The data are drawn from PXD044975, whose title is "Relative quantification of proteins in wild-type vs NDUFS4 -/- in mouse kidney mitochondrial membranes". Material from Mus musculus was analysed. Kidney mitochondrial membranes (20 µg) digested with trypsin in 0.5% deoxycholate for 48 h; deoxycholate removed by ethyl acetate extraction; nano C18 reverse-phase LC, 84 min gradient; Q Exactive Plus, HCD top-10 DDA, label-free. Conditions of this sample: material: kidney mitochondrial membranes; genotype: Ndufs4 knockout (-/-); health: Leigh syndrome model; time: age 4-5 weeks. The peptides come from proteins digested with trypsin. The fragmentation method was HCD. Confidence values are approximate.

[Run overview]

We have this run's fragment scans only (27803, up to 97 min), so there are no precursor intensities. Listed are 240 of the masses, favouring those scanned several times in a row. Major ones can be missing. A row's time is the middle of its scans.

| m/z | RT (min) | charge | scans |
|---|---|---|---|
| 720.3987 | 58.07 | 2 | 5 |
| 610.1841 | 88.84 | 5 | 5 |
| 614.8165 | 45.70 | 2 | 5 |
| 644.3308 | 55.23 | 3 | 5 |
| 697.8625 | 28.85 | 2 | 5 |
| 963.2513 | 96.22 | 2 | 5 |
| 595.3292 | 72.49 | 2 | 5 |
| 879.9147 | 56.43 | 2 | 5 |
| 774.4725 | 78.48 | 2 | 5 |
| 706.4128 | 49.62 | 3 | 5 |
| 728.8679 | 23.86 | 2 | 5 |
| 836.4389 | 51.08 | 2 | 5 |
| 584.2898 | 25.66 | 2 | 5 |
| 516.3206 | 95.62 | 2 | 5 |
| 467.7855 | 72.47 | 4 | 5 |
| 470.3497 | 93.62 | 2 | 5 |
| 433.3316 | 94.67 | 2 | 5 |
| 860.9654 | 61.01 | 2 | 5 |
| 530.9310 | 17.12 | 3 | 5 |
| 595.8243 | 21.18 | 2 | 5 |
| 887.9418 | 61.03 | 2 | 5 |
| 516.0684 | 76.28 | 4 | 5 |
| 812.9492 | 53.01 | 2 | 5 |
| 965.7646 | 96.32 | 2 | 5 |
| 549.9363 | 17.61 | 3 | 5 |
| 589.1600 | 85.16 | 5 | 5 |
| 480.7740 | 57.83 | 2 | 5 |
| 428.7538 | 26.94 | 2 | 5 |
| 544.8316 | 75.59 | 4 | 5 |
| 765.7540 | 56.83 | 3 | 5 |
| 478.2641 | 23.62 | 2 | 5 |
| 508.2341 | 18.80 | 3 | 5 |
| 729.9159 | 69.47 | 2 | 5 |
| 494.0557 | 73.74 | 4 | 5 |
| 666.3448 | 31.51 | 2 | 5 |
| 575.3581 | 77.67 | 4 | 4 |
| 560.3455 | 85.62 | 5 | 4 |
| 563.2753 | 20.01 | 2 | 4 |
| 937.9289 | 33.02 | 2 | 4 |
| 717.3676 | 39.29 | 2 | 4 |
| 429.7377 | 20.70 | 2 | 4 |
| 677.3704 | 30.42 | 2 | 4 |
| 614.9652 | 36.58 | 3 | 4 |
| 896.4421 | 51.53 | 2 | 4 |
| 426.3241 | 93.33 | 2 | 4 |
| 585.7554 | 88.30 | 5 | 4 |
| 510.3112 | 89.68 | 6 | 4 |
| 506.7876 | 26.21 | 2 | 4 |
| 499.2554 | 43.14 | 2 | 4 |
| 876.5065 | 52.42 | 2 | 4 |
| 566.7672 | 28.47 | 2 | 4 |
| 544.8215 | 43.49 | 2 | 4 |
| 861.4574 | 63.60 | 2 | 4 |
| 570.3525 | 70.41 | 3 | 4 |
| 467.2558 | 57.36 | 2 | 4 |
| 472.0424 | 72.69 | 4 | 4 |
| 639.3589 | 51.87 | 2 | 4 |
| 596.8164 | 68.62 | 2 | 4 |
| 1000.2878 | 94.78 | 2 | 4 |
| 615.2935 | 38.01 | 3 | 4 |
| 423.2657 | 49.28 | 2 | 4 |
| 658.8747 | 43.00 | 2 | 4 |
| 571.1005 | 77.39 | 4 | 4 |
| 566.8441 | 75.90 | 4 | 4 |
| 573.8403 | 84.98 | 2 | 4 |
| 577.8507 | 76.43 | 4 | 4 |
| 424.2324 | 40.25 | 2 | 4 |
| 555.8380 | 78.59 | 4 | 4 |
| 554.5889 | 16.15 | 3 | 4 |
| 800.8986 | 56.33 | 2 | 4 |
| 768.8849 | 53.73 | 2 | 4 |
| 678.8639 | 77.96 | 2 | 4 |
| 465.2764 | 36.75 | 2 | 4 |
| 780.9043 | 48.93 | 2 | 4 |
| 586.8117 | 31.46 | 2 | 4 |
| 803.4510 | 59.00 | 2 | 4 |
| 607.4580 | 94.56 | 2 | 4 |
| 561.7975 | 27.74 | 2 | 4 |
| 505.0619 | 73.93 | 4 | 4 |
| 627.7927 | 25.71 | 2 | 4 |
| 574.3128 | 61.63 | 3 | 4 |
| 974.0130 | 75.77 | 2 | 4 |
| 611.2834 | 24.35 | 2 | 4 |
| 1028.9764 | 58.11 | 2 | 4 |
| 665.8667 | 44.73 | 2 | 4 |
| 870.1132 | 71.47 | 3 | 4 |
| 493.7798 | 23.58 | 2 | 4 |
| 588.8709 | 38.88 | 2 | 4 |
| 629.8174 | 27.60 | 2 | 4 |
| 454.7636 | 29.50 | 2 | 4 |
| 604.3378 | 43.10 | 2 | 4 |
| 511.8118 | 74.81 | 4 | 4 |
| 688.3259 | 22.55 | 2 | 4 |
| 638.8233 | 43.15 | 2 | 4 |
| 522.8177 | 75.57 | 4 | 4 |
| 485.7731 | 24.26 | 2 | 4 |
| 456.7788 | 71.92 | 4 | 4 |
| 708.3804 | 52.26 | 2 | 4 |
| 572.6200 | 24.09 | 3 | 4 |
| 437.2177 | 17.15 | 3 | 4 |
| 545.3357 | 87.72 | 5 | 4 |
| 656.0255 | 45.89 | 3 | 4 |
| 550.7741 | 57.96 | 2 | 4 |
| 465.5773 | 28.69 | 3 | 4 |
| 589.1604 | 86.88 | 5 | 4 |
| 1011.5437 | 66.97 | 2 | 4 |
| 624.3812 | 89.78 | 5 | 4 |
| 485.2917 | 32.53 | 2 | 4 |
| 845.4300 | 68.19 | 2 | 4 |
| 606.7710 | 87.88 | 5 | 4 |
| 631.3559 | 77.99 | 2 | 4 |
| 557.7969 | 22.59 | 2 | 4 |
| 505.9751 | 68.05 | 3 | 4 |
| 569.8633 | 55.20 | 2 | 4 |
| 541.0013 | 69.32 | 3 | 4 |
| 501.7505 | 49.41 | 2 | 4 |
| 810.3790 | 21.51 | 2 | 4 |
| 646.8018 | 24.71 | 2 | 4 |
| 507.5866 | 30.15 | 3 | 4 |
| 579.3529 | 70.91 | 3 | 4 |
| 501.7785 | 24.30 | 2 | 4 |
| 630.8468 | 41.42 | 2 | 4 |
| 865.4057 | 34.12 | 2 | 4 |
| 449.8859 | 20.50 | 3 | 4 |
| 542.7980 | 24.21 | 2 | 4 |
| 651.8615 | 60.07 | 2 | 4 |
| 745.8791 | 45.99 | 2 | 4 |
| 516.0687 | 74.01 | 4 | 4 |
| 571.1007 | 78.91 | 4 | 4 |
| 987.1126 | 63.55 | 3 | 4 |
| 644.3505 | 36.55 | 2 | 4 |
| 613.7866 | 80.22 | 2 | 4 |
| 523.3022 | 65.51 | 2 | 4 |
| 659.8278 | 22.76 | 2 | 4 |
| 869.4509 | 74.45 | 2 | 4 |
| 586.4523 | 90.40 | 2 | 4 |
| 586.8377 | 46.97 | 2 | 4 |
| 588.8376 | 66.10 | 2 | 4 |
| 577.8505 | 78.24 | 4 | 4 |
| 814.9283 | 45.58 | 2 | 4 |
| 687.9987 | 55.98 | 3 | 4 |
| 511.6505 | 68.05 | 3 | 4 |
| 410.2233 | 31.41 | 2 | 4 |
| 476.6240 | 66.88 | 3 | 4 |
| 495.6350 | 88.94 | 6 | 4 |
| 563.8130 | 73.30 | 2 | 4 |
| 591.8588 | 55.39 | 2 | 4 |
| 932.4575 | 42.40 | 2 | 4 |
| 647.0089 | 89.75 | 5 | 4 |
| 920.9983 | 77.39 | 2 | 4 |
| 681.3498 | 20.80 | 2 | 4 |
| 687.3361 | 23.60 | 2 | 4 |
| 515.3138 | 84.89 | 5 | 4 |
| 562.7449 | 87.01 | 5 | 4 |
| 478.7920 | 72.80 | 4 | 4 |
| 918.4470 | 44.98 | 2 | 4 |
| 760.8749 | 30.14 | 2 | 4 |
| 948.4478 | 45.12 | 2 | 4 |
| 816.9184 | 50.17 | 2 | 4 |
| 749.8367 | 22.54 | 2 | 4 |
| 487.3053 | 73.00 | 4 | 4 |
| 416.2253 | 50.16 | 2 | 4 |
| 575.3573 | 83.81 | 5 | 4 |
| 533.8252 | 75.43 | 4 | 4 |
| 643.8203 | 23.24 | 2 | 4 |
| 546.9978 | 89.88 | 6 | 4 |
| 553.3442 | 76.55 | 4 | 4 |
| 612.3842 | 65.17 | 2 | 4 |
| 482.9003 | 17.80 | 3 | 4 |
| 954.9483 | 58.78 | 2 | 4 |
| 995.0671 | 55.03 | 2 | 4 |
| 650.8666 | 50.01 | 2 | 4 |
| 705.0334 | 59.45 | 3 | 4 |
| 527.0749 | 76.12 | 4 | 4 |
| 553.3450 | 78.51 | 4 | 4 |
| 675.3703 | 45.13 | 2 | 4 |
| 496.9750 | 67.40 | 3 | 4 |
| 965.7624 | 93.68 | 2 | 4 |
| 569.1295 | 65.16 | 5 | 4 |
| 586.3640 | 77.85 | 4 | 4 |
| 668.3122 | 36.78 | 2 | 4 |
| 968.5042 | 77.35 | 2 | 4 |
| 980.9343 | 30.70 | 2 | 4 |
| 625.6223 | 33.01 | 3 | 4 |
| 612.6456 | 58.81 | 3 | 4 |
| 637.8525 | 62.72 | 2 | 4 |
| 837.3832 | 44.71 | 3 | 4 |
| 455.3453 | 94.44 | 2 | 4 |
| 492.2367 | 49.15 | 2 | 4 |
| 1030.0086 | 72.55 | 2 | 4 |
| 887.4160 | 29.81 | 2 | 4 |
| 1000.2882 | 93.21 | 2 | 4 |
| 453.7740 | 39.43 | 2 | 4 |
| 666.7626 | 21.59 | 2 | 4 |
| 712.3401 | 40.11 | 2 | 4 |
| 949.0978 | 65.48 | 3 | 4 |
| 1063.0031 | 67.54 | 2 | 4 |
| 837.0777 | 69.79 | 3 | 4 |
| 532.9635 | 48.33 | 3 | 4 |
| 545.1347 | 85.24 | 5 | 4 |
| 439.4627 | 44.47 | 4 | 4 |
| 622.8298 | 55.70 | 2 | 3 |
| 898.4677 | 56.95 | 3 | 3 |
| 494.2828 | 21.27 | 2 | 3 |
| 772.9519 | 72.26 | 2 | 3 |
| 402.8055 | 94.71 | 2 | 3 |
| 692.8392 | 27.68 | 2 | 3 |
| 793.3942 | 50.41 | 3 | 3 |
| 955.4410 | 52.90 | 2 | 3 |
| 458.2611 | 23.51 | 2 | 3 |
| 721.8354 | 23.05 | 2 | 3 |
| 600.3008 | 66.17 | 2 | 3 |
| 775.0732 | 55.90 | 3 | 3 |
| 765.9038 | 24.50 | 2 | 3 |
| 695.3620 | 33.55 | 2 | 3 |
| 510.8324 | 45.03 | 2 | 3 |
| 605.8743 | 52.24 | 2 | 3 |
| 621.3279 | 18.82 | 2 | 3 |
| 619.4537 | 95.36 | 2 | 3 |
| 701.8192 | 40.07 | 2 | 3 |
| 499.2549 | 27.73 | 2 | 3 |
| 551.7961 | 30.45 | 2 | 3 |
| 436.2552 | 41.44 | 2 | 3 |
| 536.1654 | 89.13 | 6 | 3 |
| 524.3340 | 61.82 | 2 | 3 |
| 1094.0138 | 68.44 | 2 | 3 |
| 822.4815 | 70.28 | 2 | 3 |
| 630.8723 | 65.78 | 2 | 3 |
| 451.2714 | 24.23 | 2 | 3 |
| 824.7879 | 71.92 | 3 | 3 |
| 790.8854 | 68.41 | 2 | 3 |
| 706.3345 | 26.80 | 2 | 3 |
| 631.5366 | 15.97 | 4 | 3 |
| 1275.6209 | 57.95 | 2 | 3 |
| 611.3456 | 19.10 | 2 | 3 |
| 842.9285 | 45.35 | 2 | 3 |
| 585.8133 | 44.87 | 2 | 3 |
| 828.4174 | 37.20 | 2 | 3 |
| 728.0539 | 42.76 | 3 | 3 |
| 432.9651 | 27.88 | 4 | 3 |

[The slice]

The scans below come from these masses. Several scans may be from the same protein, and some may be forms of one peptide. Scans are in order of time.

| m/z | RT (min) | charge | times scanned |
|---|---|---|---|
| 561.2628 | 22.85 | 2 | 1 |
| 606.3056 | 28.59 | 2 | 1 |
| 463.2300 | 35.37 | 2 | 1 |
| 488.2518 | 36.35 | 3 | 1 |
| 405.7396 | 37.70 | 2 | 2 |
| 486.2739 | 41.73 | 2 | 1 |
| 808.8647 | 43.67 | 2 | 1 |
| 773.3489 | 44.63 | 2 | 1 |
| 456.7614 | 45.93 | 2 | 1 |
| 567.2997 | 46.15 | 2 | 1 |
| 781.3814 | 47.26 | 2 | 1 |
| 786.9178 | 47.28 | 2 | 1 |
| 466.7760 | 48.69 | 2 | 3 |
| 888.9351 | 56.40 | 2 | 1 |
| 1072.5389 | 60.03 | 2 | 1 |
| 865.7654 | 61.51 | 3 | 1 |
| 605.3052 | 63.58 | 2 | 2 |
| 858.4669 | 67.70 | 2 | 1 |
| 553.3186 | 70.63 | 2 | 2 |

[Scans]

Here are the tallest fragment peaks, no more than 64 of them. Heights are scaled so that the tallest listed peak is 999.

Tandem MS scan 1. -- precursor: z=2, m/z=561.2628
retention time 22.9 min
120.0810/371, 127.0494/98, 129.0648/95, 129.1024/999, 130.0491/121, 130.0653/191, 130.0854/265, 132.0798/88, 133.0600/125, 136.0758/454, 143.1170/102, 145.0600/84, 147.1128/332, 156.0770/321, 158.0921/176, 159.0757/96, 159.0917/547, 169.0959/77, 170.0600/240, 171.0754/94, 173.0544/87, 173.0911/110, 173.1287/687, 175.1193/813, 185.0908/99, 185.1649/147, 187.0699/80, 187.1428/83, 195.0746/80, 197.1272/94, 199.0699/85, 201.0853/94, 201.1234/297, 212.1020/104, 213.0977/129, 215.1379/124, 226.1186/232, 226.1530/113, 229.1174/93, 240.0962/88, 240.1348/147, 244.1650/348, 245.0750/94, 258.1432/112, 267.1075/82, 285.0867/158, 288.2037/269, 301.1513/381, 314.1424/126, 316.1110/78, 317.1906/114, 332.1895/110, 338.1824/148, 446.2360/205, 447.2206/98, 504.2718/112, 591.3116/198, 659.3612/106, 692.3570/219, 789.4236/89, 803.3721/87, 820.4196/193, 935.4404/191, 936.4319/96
Top hit: WDQTSSEIR
Certainty: very high
Source protein: Retinol dehydrogenase 16 (Rdh16, O54909)
Peak identities:
mz,ion
175.1193,y1
288.2037,y2
504.2718,y4
591.3116,y5
692.3570,y6
820.4196,y7
935.4404,y8
158.0921,y1-NH3
159.0917,imm. W

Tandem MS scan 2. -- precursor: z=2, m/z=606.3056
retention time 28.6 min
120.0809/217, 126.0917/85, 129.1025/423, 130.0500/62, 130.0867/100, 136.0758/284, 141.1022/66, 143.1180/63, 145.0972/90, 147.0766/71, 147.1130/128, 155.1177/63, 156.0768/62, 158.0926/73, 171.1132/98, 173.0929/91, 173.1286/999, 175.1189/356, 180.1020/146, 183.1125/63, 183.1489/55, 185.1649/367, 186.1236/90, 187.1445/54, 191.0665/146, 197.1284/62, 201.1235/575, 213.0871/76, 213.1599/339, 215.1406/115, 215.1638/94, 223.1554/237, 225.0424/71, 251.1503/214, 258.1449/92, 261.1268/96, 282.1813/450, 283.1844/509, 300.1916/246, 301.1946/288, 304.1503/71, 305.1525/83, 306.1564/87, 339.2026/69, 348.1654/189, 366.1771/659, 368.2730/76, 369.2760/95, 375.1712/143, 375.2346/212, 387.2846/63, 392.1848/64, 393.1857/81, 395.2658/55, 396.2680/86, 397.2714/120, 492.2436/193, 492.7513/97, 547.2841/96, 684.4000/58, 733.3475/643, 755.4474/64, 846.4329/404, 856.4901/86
Top hit: DLHIGEGDSIR
Certainty: very high
Source protein: Persulfide dioxygenase ETHE1, mitochondrial (Ethe1, Q9DCM0)
Peak identities:
mz,ion
175.1189,y1
375.2346,y3
547.2841,y5
733.3475,y7
846.4329,y8
492.2436,y9++
366.1771,b3
158.0926,y1-NH3
348.1654,b3-H2O
201.1235,a2

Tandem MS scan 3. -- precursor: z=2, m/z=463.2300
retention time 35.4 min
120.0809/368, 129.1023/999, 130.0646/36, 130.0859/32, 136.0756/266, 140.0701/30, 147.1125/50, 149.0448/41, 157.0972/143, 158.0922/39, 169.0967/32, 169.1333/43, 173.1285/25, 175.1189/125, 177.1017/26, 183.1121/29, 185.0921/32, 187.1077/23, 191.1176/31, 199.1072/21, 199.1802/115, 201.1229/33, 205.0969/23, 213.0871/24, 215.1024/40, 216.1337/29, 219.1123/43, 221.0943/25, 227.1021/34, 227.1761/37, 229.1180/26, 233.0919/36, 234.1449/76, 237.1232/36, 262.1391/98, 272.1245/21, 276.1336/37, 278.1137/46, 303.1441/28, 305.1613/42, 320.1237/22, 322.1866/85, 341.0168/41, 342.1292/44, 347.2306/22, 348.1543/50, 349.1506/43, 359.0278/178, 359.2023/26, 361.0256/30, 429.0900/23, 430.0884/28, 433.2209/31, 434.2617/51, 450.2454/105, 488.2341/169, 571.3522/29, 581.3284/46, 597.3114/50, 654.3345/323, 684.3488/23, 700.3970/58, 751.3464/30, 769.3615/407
Top hit: GVDGFQFR
Certainty: very high
Source protein: Amino acid transporter heavy chain SLC3A2 (Slc3a2, P10852)
Peak identities:
mz,ion
175.1189,y1
322.1866,y2
450.2454,y3
597.3114,y4
654.3345,y5
769.3615,y6
157.0972,b2
272.1245,b3
751.3464,b7
158.0922,y1-NH3
305.1613,y2-NH3
433.2209,y3-NH3
129.1023,a2
177.1017,int(GF-CO)
187.1077,int(VD-CO)
205.0969,int(GF)
215.1024,int(VD)
276.1336,int(FQ)
320.1237,int(DGF)
120.0809,imm. F

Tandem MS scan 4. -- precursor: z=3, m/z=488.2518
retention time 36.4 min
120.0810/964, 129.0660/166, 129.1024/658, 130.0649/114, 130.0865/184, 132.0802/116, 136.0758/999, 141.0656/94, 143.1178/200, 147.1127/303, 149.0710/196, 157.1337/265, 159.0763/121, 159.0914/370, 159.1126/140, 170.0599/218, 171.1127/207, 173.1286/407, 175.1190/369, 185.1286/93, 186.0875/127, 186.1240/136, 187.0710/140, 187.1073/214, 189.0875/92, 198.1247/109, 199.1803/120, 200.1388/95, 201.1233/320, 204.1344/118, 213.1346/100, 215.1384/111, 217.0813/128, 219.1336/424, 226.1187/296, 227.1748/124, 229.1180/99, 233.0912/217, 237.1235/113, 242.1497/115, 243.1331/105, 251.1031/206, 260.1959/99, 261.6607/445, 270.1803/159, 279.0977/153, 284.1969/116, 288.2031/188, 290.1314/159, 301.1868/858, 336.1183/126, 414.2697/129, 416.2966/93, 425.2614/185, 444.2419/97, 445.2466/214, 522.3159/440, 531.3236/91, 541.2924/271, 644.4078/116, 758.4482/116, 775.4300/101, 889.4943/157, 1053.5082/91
Top hit: ALPQTWEDPHLR
Certainty: very high
Source protein: Inorganic pyrophosphatase 2, mitochondrial (Ppa2, Q91VM9)
Peak identities:
mz,ion
175.1190,y1
288.2031,y2
425.2614,y3
213.1346,y3++
522.3159,y4
261.6607,y4++
1053.5082,y8
185.1286,b2
157.1337,a2
159.0914,imm. W

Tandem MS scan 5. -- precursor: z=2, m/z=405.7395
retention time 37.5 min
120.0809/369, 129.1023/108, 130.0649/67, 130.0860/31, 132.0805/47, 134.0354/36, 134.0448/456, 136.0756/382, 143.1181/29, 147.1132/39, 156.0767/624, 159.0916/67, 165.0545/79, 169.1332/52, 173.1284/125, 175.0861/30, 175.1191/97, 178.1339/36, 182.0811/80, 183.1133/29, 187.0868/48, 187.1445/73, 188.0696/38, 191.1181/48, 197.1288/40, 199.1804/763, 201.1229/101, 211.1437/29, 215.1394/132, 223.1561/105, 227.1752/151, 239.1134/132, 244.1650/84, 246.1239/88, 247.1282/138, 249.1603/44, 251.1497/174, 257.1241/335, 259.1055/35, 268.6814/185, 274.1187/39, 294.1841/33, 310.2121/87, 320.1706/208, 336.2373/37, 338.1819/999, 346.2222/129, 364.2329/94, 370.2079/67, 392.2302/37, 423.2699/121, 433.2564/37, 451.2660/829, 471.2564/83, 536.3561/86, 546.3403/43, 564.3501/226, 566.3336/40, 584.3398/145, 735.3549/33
Top hit: SIHIILD
Certainty: high
Source protein: Amino acid transporter heavy chain SLC3A2 (Slc3a2, P10852) (or a close relative)
Peak identities:
mz,ion
134.0448,y1
247.1282,y2
201.1229,b2
338.1819,b3
451.2660,b4
564.3501,b5
183.1133,b2-H2O
320.1706,b3-H2O
433.2564,b4-H2O
546.3403,b5-H2O
173.1284,a2
423.2699,a4
536.3561,a5
364.2329,int(IHI)

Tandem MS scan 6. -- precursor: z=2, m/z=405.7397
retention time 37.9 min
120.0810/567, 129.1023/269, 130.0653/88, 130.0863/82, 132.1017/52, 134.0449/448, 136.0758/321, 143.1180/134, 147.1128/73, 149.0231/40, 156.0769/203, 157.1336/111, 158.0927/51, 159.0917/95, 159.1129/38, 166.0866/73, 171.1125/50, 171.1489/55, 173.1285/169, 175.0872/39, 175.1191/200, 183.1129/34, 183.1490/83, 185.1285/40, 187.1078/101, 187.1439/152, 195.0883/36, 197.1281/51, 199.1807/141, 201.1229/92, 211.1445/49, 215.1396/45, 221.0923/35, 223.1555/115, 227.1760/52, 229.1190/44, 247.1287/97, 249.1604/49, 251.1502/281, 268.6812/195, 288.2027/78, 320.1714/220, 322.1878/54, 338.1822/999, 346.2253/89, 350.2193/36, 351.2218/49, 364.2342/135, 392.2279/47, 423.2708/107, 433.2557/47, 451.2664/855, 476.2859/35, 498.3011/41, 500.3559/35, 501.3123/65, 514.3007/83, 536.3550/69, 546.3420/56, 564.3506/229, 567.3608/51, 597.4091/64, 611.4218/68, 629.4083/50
The same precursor as scan 5 and at about the same time. Shared peaks include that scan's b2, b3, b4, b5, y1 and y2.
Top hit: SIHIILD
Certainty: high
Source protein: Amino acid transporter heavy chain SLC3A2 (Slc3a2, P10852) (or a close relative)
Peak identities:
mz,ion
134.0449,y1
247.1287,y2
201.1229,b2
338.1822,b3
451.2664,b4
564.3506,b5
229.1190,y2-H2O
183.1129,b2-H2O
320.1714,b3-H2O
433.2557,b4-H2O
546.3420,b5-H2O
173.1285,a2
423.2708,a4
536.3550,a5
364.2342,int(IHI)

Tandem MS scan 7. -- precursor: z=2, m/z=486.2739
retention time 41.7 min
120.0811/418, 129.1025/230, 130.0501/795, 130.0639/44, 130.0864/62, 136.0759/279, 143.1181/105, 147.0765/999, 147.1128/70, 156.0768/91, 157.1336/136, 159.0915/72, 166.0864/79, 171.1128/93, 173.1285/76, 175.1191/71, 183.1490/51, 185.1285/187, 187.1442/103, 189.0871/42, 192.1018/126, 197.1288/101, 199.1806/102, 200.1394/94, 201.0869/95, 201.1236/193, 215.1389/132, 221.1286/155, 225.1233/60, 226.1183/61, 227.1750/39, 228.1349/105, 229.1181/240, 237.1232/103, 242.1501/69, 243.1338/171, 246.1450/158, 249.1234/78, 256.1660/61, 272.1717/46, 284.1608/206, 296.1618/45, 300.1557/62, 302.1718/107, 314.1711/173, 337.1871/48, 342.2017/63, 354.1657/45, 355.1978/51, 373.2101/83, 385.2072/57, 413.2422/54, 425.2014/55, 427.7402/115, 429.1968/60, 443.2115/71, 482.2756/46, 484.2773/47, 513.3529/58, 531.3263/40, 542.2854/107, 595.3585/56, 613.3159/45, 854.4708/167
Top hit: VEIEAIAVQ
Certainty: very high
Source protein: 2-iminobutanoate/2-iminopropanoate deaminase (Rida, P52760)
Peak identities:
mz,ion
147.0765,y1
246.1450,y2
229.1181,b2
342.2017,b3
542.2854,b5
130.0501,y1-NH3
228.1349,y2-H2O
300.1557,y3-NH3
413.2422,y4-NH3
484.2773,y5-NH3
613.3159,y6-NH3
854.4708,y8-H2O
201.1236,a2
256.1660,int(AIA)
296.1618,int(IEA-H2O)
314.1711,int(IEA)
385.2072,int(EAIA)
443.2115,int(EIEA)

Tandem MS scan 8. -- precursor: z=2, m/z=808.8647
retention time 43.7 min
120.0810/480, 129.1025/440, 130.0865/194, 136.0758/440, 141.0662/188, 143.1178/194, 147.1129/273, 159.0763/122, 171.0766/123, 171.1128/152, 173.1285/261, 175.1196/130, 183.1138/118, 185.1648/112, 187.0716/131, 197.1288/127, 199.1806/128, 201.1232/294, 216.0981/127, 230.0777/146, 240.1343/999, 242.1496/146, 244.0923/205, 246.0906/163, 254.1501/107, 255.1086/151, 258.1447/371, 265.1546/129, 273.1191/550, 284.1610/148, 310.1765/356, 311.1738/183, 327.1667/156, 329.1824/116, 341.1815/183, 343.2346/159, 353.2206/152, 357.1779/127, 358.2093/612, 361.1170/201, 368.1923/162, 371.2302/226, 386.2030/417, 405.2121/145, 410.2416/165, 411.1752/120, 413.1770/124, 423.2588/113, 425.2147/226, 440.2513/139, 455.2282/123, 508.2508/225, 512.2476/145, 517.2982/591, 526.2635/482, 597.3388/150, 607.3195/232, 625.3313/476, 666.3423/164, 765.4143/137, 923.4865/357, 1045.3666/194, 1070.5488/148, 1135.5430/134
Top hit: ADMNDFGTVNEIYK
Certainty: very high
Source protein: 2-iminobutanoate/2-iminopropanoate deaminase (Rida, P52760)
Peak identities:
mz,ion
147.1129,y1
310.1765,y2
423.2588,y3
666.3423,y5
765.4143,y6
923.4865,y8
1070.5488,y9
187.0716,b2
129.1025,y1-H2O
130.0865,y1-NH3
159.0763,a2
240.1343,int(GTV-H2O)
258.1447,int(GTV)
357.1779,int(NEI)
361.1170,int(DMN)
405.2121,int(FGTV)
120.0810,imm. F
136.0758,imm. Y

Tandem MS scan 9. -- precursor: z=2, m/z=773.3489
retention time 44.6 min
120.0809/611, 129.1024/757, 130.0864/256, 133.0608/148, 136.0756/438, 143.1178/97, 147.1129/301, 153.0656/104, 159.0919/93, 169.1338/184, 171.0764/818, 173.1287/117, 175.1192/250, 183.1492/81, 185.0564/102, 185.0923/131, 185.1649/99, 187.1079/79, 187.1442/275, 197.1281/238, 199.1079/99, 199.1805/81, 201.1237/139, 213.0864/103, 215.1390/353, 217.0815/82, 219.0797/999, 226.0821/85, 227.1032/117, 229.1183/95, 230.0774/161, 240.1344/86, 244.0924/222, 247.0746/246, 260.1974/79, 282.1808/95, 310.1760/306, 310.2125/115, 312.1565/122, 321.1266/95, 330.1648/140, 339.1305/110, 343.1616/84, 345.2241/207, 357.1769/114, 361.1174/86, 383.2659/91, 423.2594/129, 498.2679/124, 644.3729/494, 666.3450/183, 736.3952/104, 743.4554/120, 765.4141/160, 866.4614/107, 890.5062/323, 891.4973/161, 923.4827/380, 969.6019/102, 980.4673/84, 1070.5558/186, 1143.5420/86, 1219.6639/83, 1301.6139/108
Compared with scan 8, this peptide measures about 71.03 Da lighter. Recurring here: scan 8's y1, y2, y3, y5, y6, y8 and y9.
Top hit: DMNDFGTVNEIYK
Certainty: very high
Source protein: 2-iminobutanoate/2-iminopropanoate deaminase (Rida, P52760)
Peak identities:
mz,ion
147.1129,y1
310.1760,y2
423.2594,y3
666.3450,y5
765.4141,y6
866.4614,y7
923.4827,y8
1070.5558,y9
247.0746,b2
361.1174,b3
129.1024,y1-H2O
130.0864,y1-NH3
219.0797,a2
343.1616,int(VNE)
357.1769,int(NEI)
120.0809,imm. F
136.0756,imm. Y

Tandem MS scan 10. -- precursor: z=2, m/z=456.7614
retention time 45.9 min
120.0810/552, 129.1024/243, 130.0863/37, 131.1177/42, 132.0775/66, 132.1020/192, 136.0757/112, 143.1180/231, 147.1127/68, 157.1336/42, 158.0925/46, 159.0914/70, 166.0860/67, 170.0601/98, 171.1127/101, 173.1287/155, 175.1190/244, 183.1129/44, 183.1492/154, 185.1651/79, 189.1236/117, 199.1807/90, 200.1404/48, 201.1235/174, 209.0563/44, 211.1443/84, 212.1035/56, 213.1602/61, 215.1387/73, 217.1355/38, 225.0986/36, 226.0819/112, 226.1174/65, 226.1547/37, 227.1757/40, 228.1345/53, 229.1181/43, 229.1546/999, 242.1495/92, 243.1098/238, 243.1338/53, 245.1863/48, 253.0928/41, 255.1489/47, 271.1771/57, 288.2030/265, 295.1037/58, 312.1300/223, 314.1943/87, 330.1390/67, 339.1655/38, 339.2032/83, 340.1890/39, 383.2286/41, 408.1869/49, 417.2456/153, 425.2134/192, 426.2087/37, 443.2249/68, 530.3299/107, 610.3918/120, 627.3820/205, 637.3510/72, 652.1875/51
Top hit: LGASNLPAGI
Certainty: moderate
Source protein: Amino acid transporter heavy chain SLC3A2 (Slc3a2, P10852), if the peptide is right
Peak identities:
mz,ion
132.1020,y1
189.1236,y2
171.1127,b2
242.1495,b3
443.2249,b5
339.2032,y4-H2O
425.2134,b5-H2O
143.1180,a2

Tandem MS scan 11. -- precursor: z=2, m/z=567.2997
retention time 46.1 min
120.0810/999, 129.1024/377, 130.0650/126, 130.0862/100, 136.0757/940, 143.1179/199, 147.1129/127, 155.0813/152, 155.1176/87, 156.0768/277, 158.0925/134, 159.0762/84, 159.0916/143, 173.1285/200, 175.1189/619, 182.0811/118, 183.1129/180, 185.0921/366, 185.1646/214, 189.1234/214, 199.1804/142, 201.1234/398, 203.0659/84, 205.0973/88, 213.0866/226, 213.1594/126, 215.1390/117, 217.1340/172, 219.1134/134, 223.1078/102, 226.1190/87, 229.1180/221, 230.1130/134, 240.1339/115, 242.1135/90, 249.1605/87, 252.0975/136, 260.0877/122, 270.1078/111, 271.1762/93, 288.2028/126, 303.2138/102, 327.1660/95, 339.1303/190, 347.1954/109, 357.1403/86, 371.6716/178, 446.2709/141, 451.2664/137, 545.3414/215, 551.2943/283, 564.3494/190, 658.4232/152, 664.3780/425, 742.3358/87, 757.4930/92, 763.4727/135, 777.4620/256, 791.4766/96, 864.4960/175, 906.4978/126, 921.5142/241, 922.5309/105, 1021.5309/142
Top hit: DPGSLLTQFR
Certainty: very high
Source protein: Amino acid transporter heavy chain SLC3A2 (Slc3a2, P10852)
Peak identities:
mz,ion
175.1189,y1
551.2943,y4
664.3780,y5
777.4620,y6
864.4960,y7
921.5142,y8
213.0866,b2
270.1078,b3
357.1403,b4
158.0925,y1-NH3
252.0975,b3-H2O
339.1303,b4-H2O
185.0921,a2
242.1135,a3
120.0810,imm. F

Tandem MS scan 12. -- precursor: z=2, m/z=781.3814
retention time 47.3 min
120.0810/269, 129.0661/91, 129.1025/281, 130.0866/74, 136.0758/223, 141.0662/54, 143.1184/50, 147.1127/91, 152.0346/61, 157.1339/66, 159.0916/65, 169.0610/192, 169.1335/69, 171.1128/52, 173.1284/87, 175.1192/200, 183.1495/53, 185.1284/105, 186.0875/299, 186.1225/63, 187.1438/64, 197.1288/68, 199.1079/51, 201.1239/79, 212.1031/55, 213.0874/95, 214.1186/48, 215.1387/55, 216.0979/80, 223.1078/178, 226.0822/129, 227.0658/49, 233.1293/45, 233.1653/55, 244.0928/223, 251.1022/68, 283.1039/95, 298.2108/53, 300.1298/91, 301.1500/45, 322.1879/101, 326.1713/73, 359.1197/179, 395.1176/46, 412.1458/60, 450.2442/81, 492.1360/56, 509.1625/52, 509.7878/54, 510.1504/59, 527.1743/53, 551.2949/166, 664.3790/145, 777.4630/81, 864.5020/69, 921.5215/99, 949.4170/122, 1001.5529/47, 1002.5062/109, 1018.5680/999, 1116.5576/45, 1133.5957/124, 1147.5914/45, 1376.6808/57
Compared with scan 11, this peptide measures about 428.16 Da heavier. Shared peaks include scan 11's y1, y4, y5, y6, y7 and y8.
Top hit: GQNEDPGSLLTQFR
Certainty: very high
Source protein: Amino acid transporter heavy chain SLC3A2 (Slc3a2, P10852)
Peak identities:
mz,ion
175.1192,y1
322.1879,y2
450.2442,y3
551.2949,y4
664.3790,y5
777.4630,y6
864.5020,y7
921.5215,y8
1018.5680,y9
509.7878,y9++
1133.5957,y10
1376.6808,y12
186.0875,b2
300.1298,b3
169.0610,b2-NH3
283.1039,b3-NH3
412.1458,b4-NH3
527.1743,b5-NH3
173.1284,int(SL-CO)
187.1438,int(LT-CO)
197.1288,int(LT-H2O)
201.1239,int(SL)
213.0874,int(DP)
215.1387,int(LT)
216.0979,int(NE-CO)
226.0822,int(NE-H2O)
244.0928,int(NE)
359.1197,int(NED)
120.0810,imm. F

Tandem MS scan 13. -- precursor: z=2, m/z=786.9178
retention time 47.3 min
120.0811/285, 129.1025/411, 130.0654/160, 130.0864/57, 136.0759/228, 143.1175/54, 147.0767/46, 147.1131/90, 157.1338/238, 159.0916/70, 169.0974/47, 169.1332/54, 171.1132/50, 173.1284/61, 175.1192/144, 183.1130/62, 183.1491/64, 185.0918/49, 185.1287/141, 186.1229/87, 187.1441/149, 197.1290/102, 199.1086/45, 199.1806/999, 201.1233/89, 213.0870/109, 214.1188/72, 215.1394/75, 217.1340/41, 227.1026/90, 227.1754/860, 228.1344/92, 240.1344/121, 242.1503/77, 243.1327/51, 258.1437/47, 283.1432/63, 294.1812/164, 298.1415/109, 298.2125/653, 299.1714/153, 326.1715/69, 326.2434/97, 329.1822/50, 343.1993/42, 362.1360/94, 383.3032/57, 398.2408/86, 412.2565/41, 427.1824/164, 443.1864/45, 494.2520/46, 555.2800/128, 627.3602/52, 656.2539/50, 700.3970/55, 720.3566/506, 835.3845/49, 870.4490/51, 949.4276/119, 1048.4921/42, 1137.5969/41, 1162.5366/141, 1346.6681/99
Top hit: IIAINVNDPEAEKF
Certainty: very high
Source protein: Inorganic pyrophosphatase 2, mitochondrial (Ppa2, Q91VM9)
Peak identities:
mz,ion
294.1812,y2
720.3566,y6
835.3845,y7
949.4276,y8
1048.4921,y9
1162.5366,y10
1346.6681,y12
227.1754,b2
298.2125,b3
199.1806,a2
157.1338,int(IA-CO)
185.0918,int(DP-CO)
185.1287,int(IA)
186.1229,int(NV-CO)
199.1086,int(PE-CO)
213.0870,int(DP)
214.1188,int(NV)
227.1026,int(PE)
228.1344,int(IN)
240.1344,int(EK-H2O)
258.1437,int(EK)
298.1415,int(PEA)
299.1714,int(AIN)
329.1822,int(AEK)
398.2408,int(AINV)
412.2565,int(IAIN)
427.1824,int(PEAE)
443.1864,int(NVND)
555.2800,int(PEAEK)
120.0811,imm. F

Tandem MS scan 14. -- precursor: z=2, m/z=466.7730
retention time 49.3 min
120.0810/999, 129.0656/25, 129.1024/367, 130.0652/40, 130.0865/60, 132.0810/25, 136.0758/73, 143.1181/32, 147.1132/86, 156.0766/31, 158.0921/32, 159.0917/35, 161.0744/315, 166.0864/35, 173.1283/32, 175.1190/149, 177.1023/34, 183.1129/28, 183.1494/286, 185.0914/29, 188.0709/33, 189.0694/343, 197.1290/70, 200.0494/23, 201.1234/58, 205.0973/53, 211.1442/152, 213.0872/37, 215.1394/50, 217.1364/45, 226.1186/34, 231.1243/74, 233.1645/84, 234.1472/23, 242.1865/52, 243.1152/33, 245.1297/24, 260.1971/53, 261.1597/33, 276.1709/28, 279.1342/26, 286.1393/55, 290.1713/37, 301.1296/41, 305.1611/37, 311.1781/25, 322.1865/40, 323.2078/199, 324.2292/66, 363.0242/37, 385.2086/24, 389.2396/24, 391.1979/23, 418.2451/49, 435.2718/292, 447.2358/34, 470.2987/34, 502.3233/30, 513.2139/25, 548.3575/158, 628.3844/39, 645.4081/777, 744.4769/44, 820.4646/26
Top hit: GMVPILFR
Certainty: very high
Source protein: Mitochondrial nicotinamide adenine dinucleotide transporter SLC25A51 (Slc25a51, Q5HZI9)
Peak identities:
mz,ion
175.1190,y1
322.1865,y2
435.2718,y3
548.3575,y4
645.4081,y5
323.2078,y5++
744.4769,y6
189.0694,b2
158.0921,y1-NH3
305.1611,y2-NH3
418.2451,y3-NH3
628.3844,y5-NH3
161.0744,a2
183.1494,int(PI-CO)
197.1290,int(VP)
211.1442,int(PI)
233.1645,int(LF-CO)
261.1597,int(LF)
324.2292,int(PIL)
120.0810,imm. F

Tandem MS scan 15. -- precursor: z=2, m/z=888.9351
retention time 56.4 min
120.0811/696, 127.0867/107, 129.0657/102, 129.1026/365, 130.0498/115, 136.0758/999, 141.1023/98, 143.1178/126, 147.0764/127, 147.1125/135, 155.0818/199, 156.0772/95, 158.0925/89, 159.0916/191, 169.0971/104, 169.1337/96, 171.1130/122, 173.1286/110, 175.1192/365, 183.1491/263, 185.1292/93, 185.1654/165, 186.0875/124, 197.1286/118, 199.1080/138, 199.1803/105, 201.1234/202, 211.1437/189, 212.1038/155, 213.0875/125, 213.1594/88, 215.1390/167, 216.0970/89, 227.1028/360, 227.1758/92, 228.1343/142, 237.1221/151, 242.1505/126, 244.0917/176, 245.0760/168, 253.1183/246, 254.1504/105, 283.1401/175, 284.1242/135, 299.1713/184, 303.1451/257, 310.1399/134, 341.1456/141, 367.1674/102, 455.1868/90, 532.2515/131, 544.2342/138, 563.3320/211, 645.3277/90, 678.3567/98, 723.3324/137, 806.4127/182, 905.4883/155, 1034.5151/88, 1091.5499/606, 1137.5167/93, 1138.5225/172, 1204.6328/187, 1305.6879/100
Top hit: MGGPETLGEVQDFLQR
Certainty: very high
Source protein: Ferrochelatase, mitochondrial (Fech, P22315)
Peak identities:
mz,ion
175.1192,y1
563.3320,y4
678.3567,y5
806.4127,y6
905.4883,y7
1034.5151,y8
1091.5499,y9
1204.6328,y10
1305.6879,y11
158.0925,y1-NH3
212.1038,int(GGP)
284.1242,int(GPE)
341.1456,int(GGPE)
120.0811,imm. F

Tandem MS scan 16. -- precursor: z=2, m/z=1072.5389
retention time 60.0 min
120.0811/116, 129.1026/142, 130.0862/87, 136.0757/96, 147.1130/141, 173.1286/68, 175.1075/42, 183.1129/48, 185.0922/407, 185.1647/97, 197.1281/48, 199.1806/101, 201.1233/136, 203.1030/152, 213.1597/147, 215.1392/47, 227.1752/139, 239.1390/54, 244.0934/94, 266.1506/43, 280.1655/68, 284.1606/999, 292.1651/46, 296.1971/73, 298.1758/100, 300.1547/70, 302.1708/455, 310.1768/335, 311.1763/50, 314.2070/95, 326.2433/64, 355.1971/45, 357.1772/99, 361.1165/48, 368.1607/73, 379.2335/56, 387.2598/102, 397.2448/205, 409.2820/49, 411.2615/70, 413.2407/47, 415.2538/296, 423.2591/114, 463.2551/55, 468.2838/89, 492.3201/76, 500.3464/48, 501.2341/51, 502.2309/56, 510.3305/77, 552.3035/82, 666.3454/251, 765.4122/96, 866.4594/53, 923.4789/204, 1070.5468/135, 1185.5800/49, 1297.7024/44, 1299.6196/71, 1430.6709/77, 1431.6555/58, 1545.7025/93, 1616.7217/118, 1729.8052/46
Relative to scan 8, the neutral mass is about 527.35 Da heavier. Recurring here: that scan's y1, y2, y3, y5, y6, y8 and y9.
Top hit: TTVLLADMNDFGTVNEIYK
Certainty: high
Source protein: 2-iminobutanoate/2-iminopropanoate deaminase (Rida, P52760)
Peak identities:
mz,ion
147.1130,y1
310.1768,y2
423.2591,y3
552.3035,y4
666.3454,y5
765.4122,y6
866.4594,y7
923.4789,y8
1070.5468,y9
1185.5800,y10
1299.6196,y11
1430.6709,y12
1545.7025,y13
1616.7217,y14
1729.8052,y15
203.1030,b2
302.1708,b3
415.2538,b4
129.1026,y1-H2O
130.0862,y1-NH3
292.1651,y2-H2O
185.0922,b2-H2O
284.1606,b3-H2O
397.2448,b4-H2O
510.3305,b5-H2O
175.1075,a2
387.2598,a4
173.1286,int(TV-CO)
183.1129,int(TV-H2O)
185.1647,int(VL-CO)
199.1806,int(LL-CO)
201.1233,int(TV)
213.1597,int(VL)
227.1752,int(LL)
244.0934,int(NE)
296.1971,int(TVL-H2O)
300.1547,int(LAD)
314.2070,int(TVL)
326.2433,int(VLL)
357.1772,int(NEI)
361.1165,int(DMN)
413.2407,int(LLAD)
120.0811,imm. F
136.0757,imm. Y

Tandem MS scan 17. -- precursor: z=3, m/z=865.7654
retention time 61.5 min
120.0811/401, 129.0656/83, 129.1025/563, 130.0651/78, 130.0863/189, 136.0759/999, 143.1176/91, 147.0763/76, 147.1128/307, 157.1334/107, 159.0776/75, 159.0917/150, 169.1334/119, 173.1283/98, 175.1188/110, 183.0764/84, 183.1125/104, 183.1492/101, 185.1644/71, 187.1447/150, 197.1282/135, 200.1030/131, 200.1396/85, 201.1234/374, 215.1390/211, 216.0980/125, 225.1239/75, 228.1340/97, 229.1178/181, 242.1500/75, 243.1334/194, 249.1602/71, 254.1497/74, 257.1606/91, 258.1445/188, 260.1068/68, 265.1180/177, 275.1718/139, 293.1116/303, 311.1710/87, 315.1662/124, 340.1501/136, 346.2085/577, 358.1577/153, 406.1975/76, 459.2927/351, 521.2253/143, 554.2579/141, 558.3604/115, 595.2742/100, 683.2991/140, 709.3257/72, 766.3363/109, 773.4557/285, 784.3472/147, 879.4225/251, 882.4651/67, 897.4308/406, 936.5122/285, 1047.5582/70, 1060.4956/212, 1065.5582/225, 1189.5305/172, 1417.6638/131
Top hit: TSDHIETLYELDIEYSQVLAQK
Certainty: very high
Source protein: Ferrochelatase, mitochondrial (Fech, P22315)
Peak identities:
mz,ion
147.1128,y1
275.1718,y2
346.2085,y3
459.2927,y4
558.3604,y5
773.4557,y7
936.5122,y8
1065.5582,y9
554.2579,b5
683.2991,b6
784.3472,b7
897.4308,b8
1060.4956,b9
1189.5305,b10
595.2742,b10++
709.3257,b12++
129.1025,y1-H2O
130.0863,y1-NH3
257.1606,y2-H2O
258.1445,y2-NH3
766.3363,b7-H2O
879.4225,b8-H2O
187.1447,int(TL-CO)
197.1282,int(TL-H2O)
200.1030,int(AQ)
200.1396,int(QV-CO)
201.1234,int(LD-CO)
215.1390,int(TL)
216.0980,int(SQ)
225.1239,int(IE-H2O)
228.1340,int(QV)
229.1178,int(LD)
243.1334,int(IE)
265.1180,int(YE-CO)
293.1116,int(YE)
315.1662,int(SQV)
406.1975,int(LYE)
521.2253,int(YELD)
136.0759,imm. Y

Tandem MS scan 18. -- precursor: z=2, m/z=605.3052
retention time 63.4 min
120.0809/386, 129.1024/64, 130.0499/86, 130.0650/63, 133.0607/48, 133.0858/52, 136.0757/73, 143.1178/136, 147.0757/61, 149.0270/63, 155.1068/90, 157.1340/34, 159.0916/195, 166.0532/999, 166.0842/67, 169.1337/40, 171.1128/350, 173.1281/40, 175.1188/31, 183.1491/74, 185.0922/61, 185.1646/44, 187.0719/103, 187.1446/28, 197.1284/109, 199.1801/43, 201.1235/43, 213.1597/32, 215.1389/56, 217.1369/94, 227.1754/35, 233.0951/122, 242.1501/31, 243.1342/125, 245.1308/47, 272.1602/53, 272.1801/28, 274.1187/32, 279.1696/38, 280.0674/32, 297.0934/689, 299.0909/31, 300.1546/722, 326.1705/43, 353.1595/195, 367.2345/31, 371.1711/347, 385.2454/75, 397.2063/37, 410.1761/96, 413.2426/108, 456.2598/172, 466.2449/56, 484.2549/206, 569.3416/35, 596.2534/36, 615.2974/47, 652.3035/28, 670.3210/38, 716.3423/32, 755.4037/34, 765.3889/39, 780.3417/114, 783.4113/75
Top hit: none found

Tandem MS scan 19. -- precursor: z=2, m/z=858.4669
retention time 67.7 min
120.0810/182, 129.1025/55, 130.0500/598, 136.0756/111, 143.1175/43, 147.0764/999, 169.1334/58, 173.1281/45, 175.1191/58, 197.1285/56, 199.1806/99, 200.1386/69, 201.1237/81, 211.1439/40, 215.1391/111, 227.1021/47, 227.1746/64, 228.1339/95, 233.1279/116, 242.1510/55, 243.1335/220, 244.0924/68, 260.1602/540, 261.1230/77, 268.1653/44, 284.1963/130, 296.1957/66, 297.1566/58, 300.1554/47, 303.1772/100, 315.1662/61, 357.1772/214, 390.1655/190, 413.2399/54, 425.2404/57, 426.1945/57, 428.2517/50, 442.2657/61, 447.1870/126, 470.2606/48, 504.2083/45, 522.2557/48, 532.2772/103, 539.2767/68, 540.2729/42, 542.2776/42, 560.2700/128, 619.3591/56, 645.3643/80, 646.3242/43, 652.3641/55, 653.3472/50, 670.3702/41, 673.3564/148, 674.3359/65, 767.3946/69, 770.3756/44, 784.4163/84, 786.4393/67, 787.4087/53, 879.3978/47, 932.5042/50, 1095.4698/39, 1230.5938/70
Top hit: LENLSLNPYEGLLLQ
Certainty: very high
Source protein: Amino acid transporter heavy chain SLC3A2 (Slc3a2, P10852)
Peak identities:
mz,ion
147.0764,y1
260.1602,y2
932.5042,y8
243.1335,b2
357.1772,b3
470.2606,b4
670.3702,b6
784.4163,b7
1230.5938,b11
130.0500,y1-NH3
242.1510,y2-H2O
539.2767,b5-H2O
540.2729,b5-NH3
652.3641,b6-H2O
653.3472,b6-NH3
767.3946,b7-NH3
215.1391,a2
442.2657,a4
173.1281,int(LS-CO)
199.1806,int(LL-CO)
200.1386,int(NL-CO)
201.1237,int(LS)
227.1746,int(LL)
228.1339,int(NL)
233.1279,int(PY-CO)
244.0924,int(EN)
261.1230,int(PY)
284.1963,int(GLL)
297.1566,int(NLS-H2O)
300.1554,int(EGL)
315.1662,int(NLS)
390.1655,int(PYE)
413.2399,int(EGLL)
428.2517,int(NLSL)
447.1870,int(PYEG)
504.2083,int(NPYE)
560.2700,int(PYEGL)
673.3564,int(PYEGLL)
136.0756,imm. Y

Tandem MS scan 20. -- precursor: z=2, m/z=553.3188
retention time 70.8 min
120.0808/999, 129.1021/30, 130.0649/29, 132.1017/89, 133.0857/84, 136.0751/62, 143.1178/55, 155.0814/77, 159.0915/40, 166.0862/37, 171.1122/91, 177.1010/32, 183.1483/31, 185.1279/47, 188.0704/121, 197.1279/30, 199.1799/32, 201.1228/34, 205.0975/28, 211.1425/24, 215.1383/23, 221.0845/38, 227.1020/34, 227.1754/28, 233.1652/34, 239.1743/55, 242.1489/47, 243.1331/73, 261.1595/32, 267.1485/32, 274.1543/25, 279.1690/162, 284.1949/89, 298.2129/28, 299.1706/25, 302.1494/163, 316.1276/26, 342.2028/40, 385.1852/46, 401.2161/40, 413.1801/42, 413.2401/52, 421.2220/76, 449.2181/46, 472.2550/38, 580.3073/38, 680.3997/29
Top hit: VAIIEPGFFL
Certainty: very high
Source protein: Retinol dehydrogenase 16 (Rdh16, O54909)
Peak identities:
mz,ion
132.1017,y1
279.1690,y2
580.3073,y5
171.1122,b2
284.1949,b3
680.3997,b7
261.1595,y2-H2O
143.1178,a2
155.0814,int(PG)
177.1010,int(GF-CO)
185.1279,int(AI)
199.1799,int(II-CO)
205.0975,int(GF)
215.1383,int(IE-CO)
227.1020,int(EP)
227.1754,int(II)
243.1331,int(IE)
298.2129,int(AII)
302.1494,int(PGF)
449.2181,int(PGFF)
120.0808,imm. F

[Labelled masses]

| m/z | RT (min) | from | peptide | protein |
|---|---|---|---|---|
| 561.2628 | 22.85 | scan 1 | WDQTSSEIR | Rdh16 |
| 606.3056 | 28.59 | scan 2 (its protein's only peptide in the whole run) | DLHIGEGDSIR | Ethe1 (rests on one peptide) |
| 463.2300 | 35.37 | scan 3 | GVDGFQFR | Slc3a2 |
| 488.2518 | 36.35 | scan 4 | ALPQTWEDPHLR | Ppa2 |
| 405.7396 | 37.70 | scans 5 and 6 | SIHIILD | Slc3a2 (or a close relative) |
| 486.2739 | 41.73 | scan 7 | VEIEAIAVQ | Rida |
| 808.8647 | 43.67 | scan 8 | ADMNDFGTVNEIYK | Rida |
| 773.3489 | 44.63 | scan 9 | DMNDFGTVNEIYK | Rida |
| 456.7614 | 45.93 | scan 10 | LGASNLPAGI (uncertain) | Slc3a2, if the peptide is right |
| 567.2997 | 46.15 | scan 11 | DPGSLLTQFR | Slc3a2 |
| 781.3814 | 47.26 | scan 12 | GQNEDPGSLLTQFR | Slc3a2 |
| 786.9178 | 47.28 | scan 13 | IIAINVNDPEAEKF | Ppa2 |
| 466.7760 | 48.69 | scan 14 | GMVPILFR | Slc25a51 |
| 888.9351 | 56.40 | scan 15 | MGGPETLGEVQDFLQR | Fech |
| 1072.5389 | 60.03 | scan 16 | TTVLLADMNDFGTVNEIYK | Rida |
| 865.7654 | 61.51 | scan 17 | TSDHIETLYELDIEYSQVLAQK | Fech |
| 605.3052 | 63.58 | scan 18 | unknown | - |
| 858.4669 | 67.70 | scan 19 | LENLSLNPYEGLLLQ | Slc3a2 |
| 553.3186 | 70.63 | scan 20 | VAIIEPGFFL | Rdh16 |

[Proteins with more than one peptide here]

- Scans 1 and 20: 2 peptides of Retinol dehydrogenase 16 (Rdh16, O54909). These scans cover residues 201-210 and 227-235 of its 317 residues.
- Scans 3, 5, 6, 11, 12 and 19: 5 peptides of Amino acid transporter heavy chain SLC3A2 (Slc3a2, P10852). These scans cover residues 194-200, 235-242, 404-417 and 507-521 of its 526 residues. 1 of the peptides could also come from a close relative. Scan 10 may belong here too.
- Scans 4 and 13: 2 peptides of Inorganic pyrophosphatase 2, mitochondrial (Ppa2, Q91VM9). These scans cover residues 139-150 and 199-212 of its 330 residues.
- Scans 7, 8, 9 and 16: 4 peptides of 2-iminobutanoate/2-iminopropanoate deaminase (Rida, P52760). These scans cover residues 79-97 and 121-129 of its 135 residues.
- Scans 15 and 17: 2 peptides of Ferrochelatase, mitochondrial (Fech, P22315). These scans cover residues 75-90 and 337-358 of its 422 residues.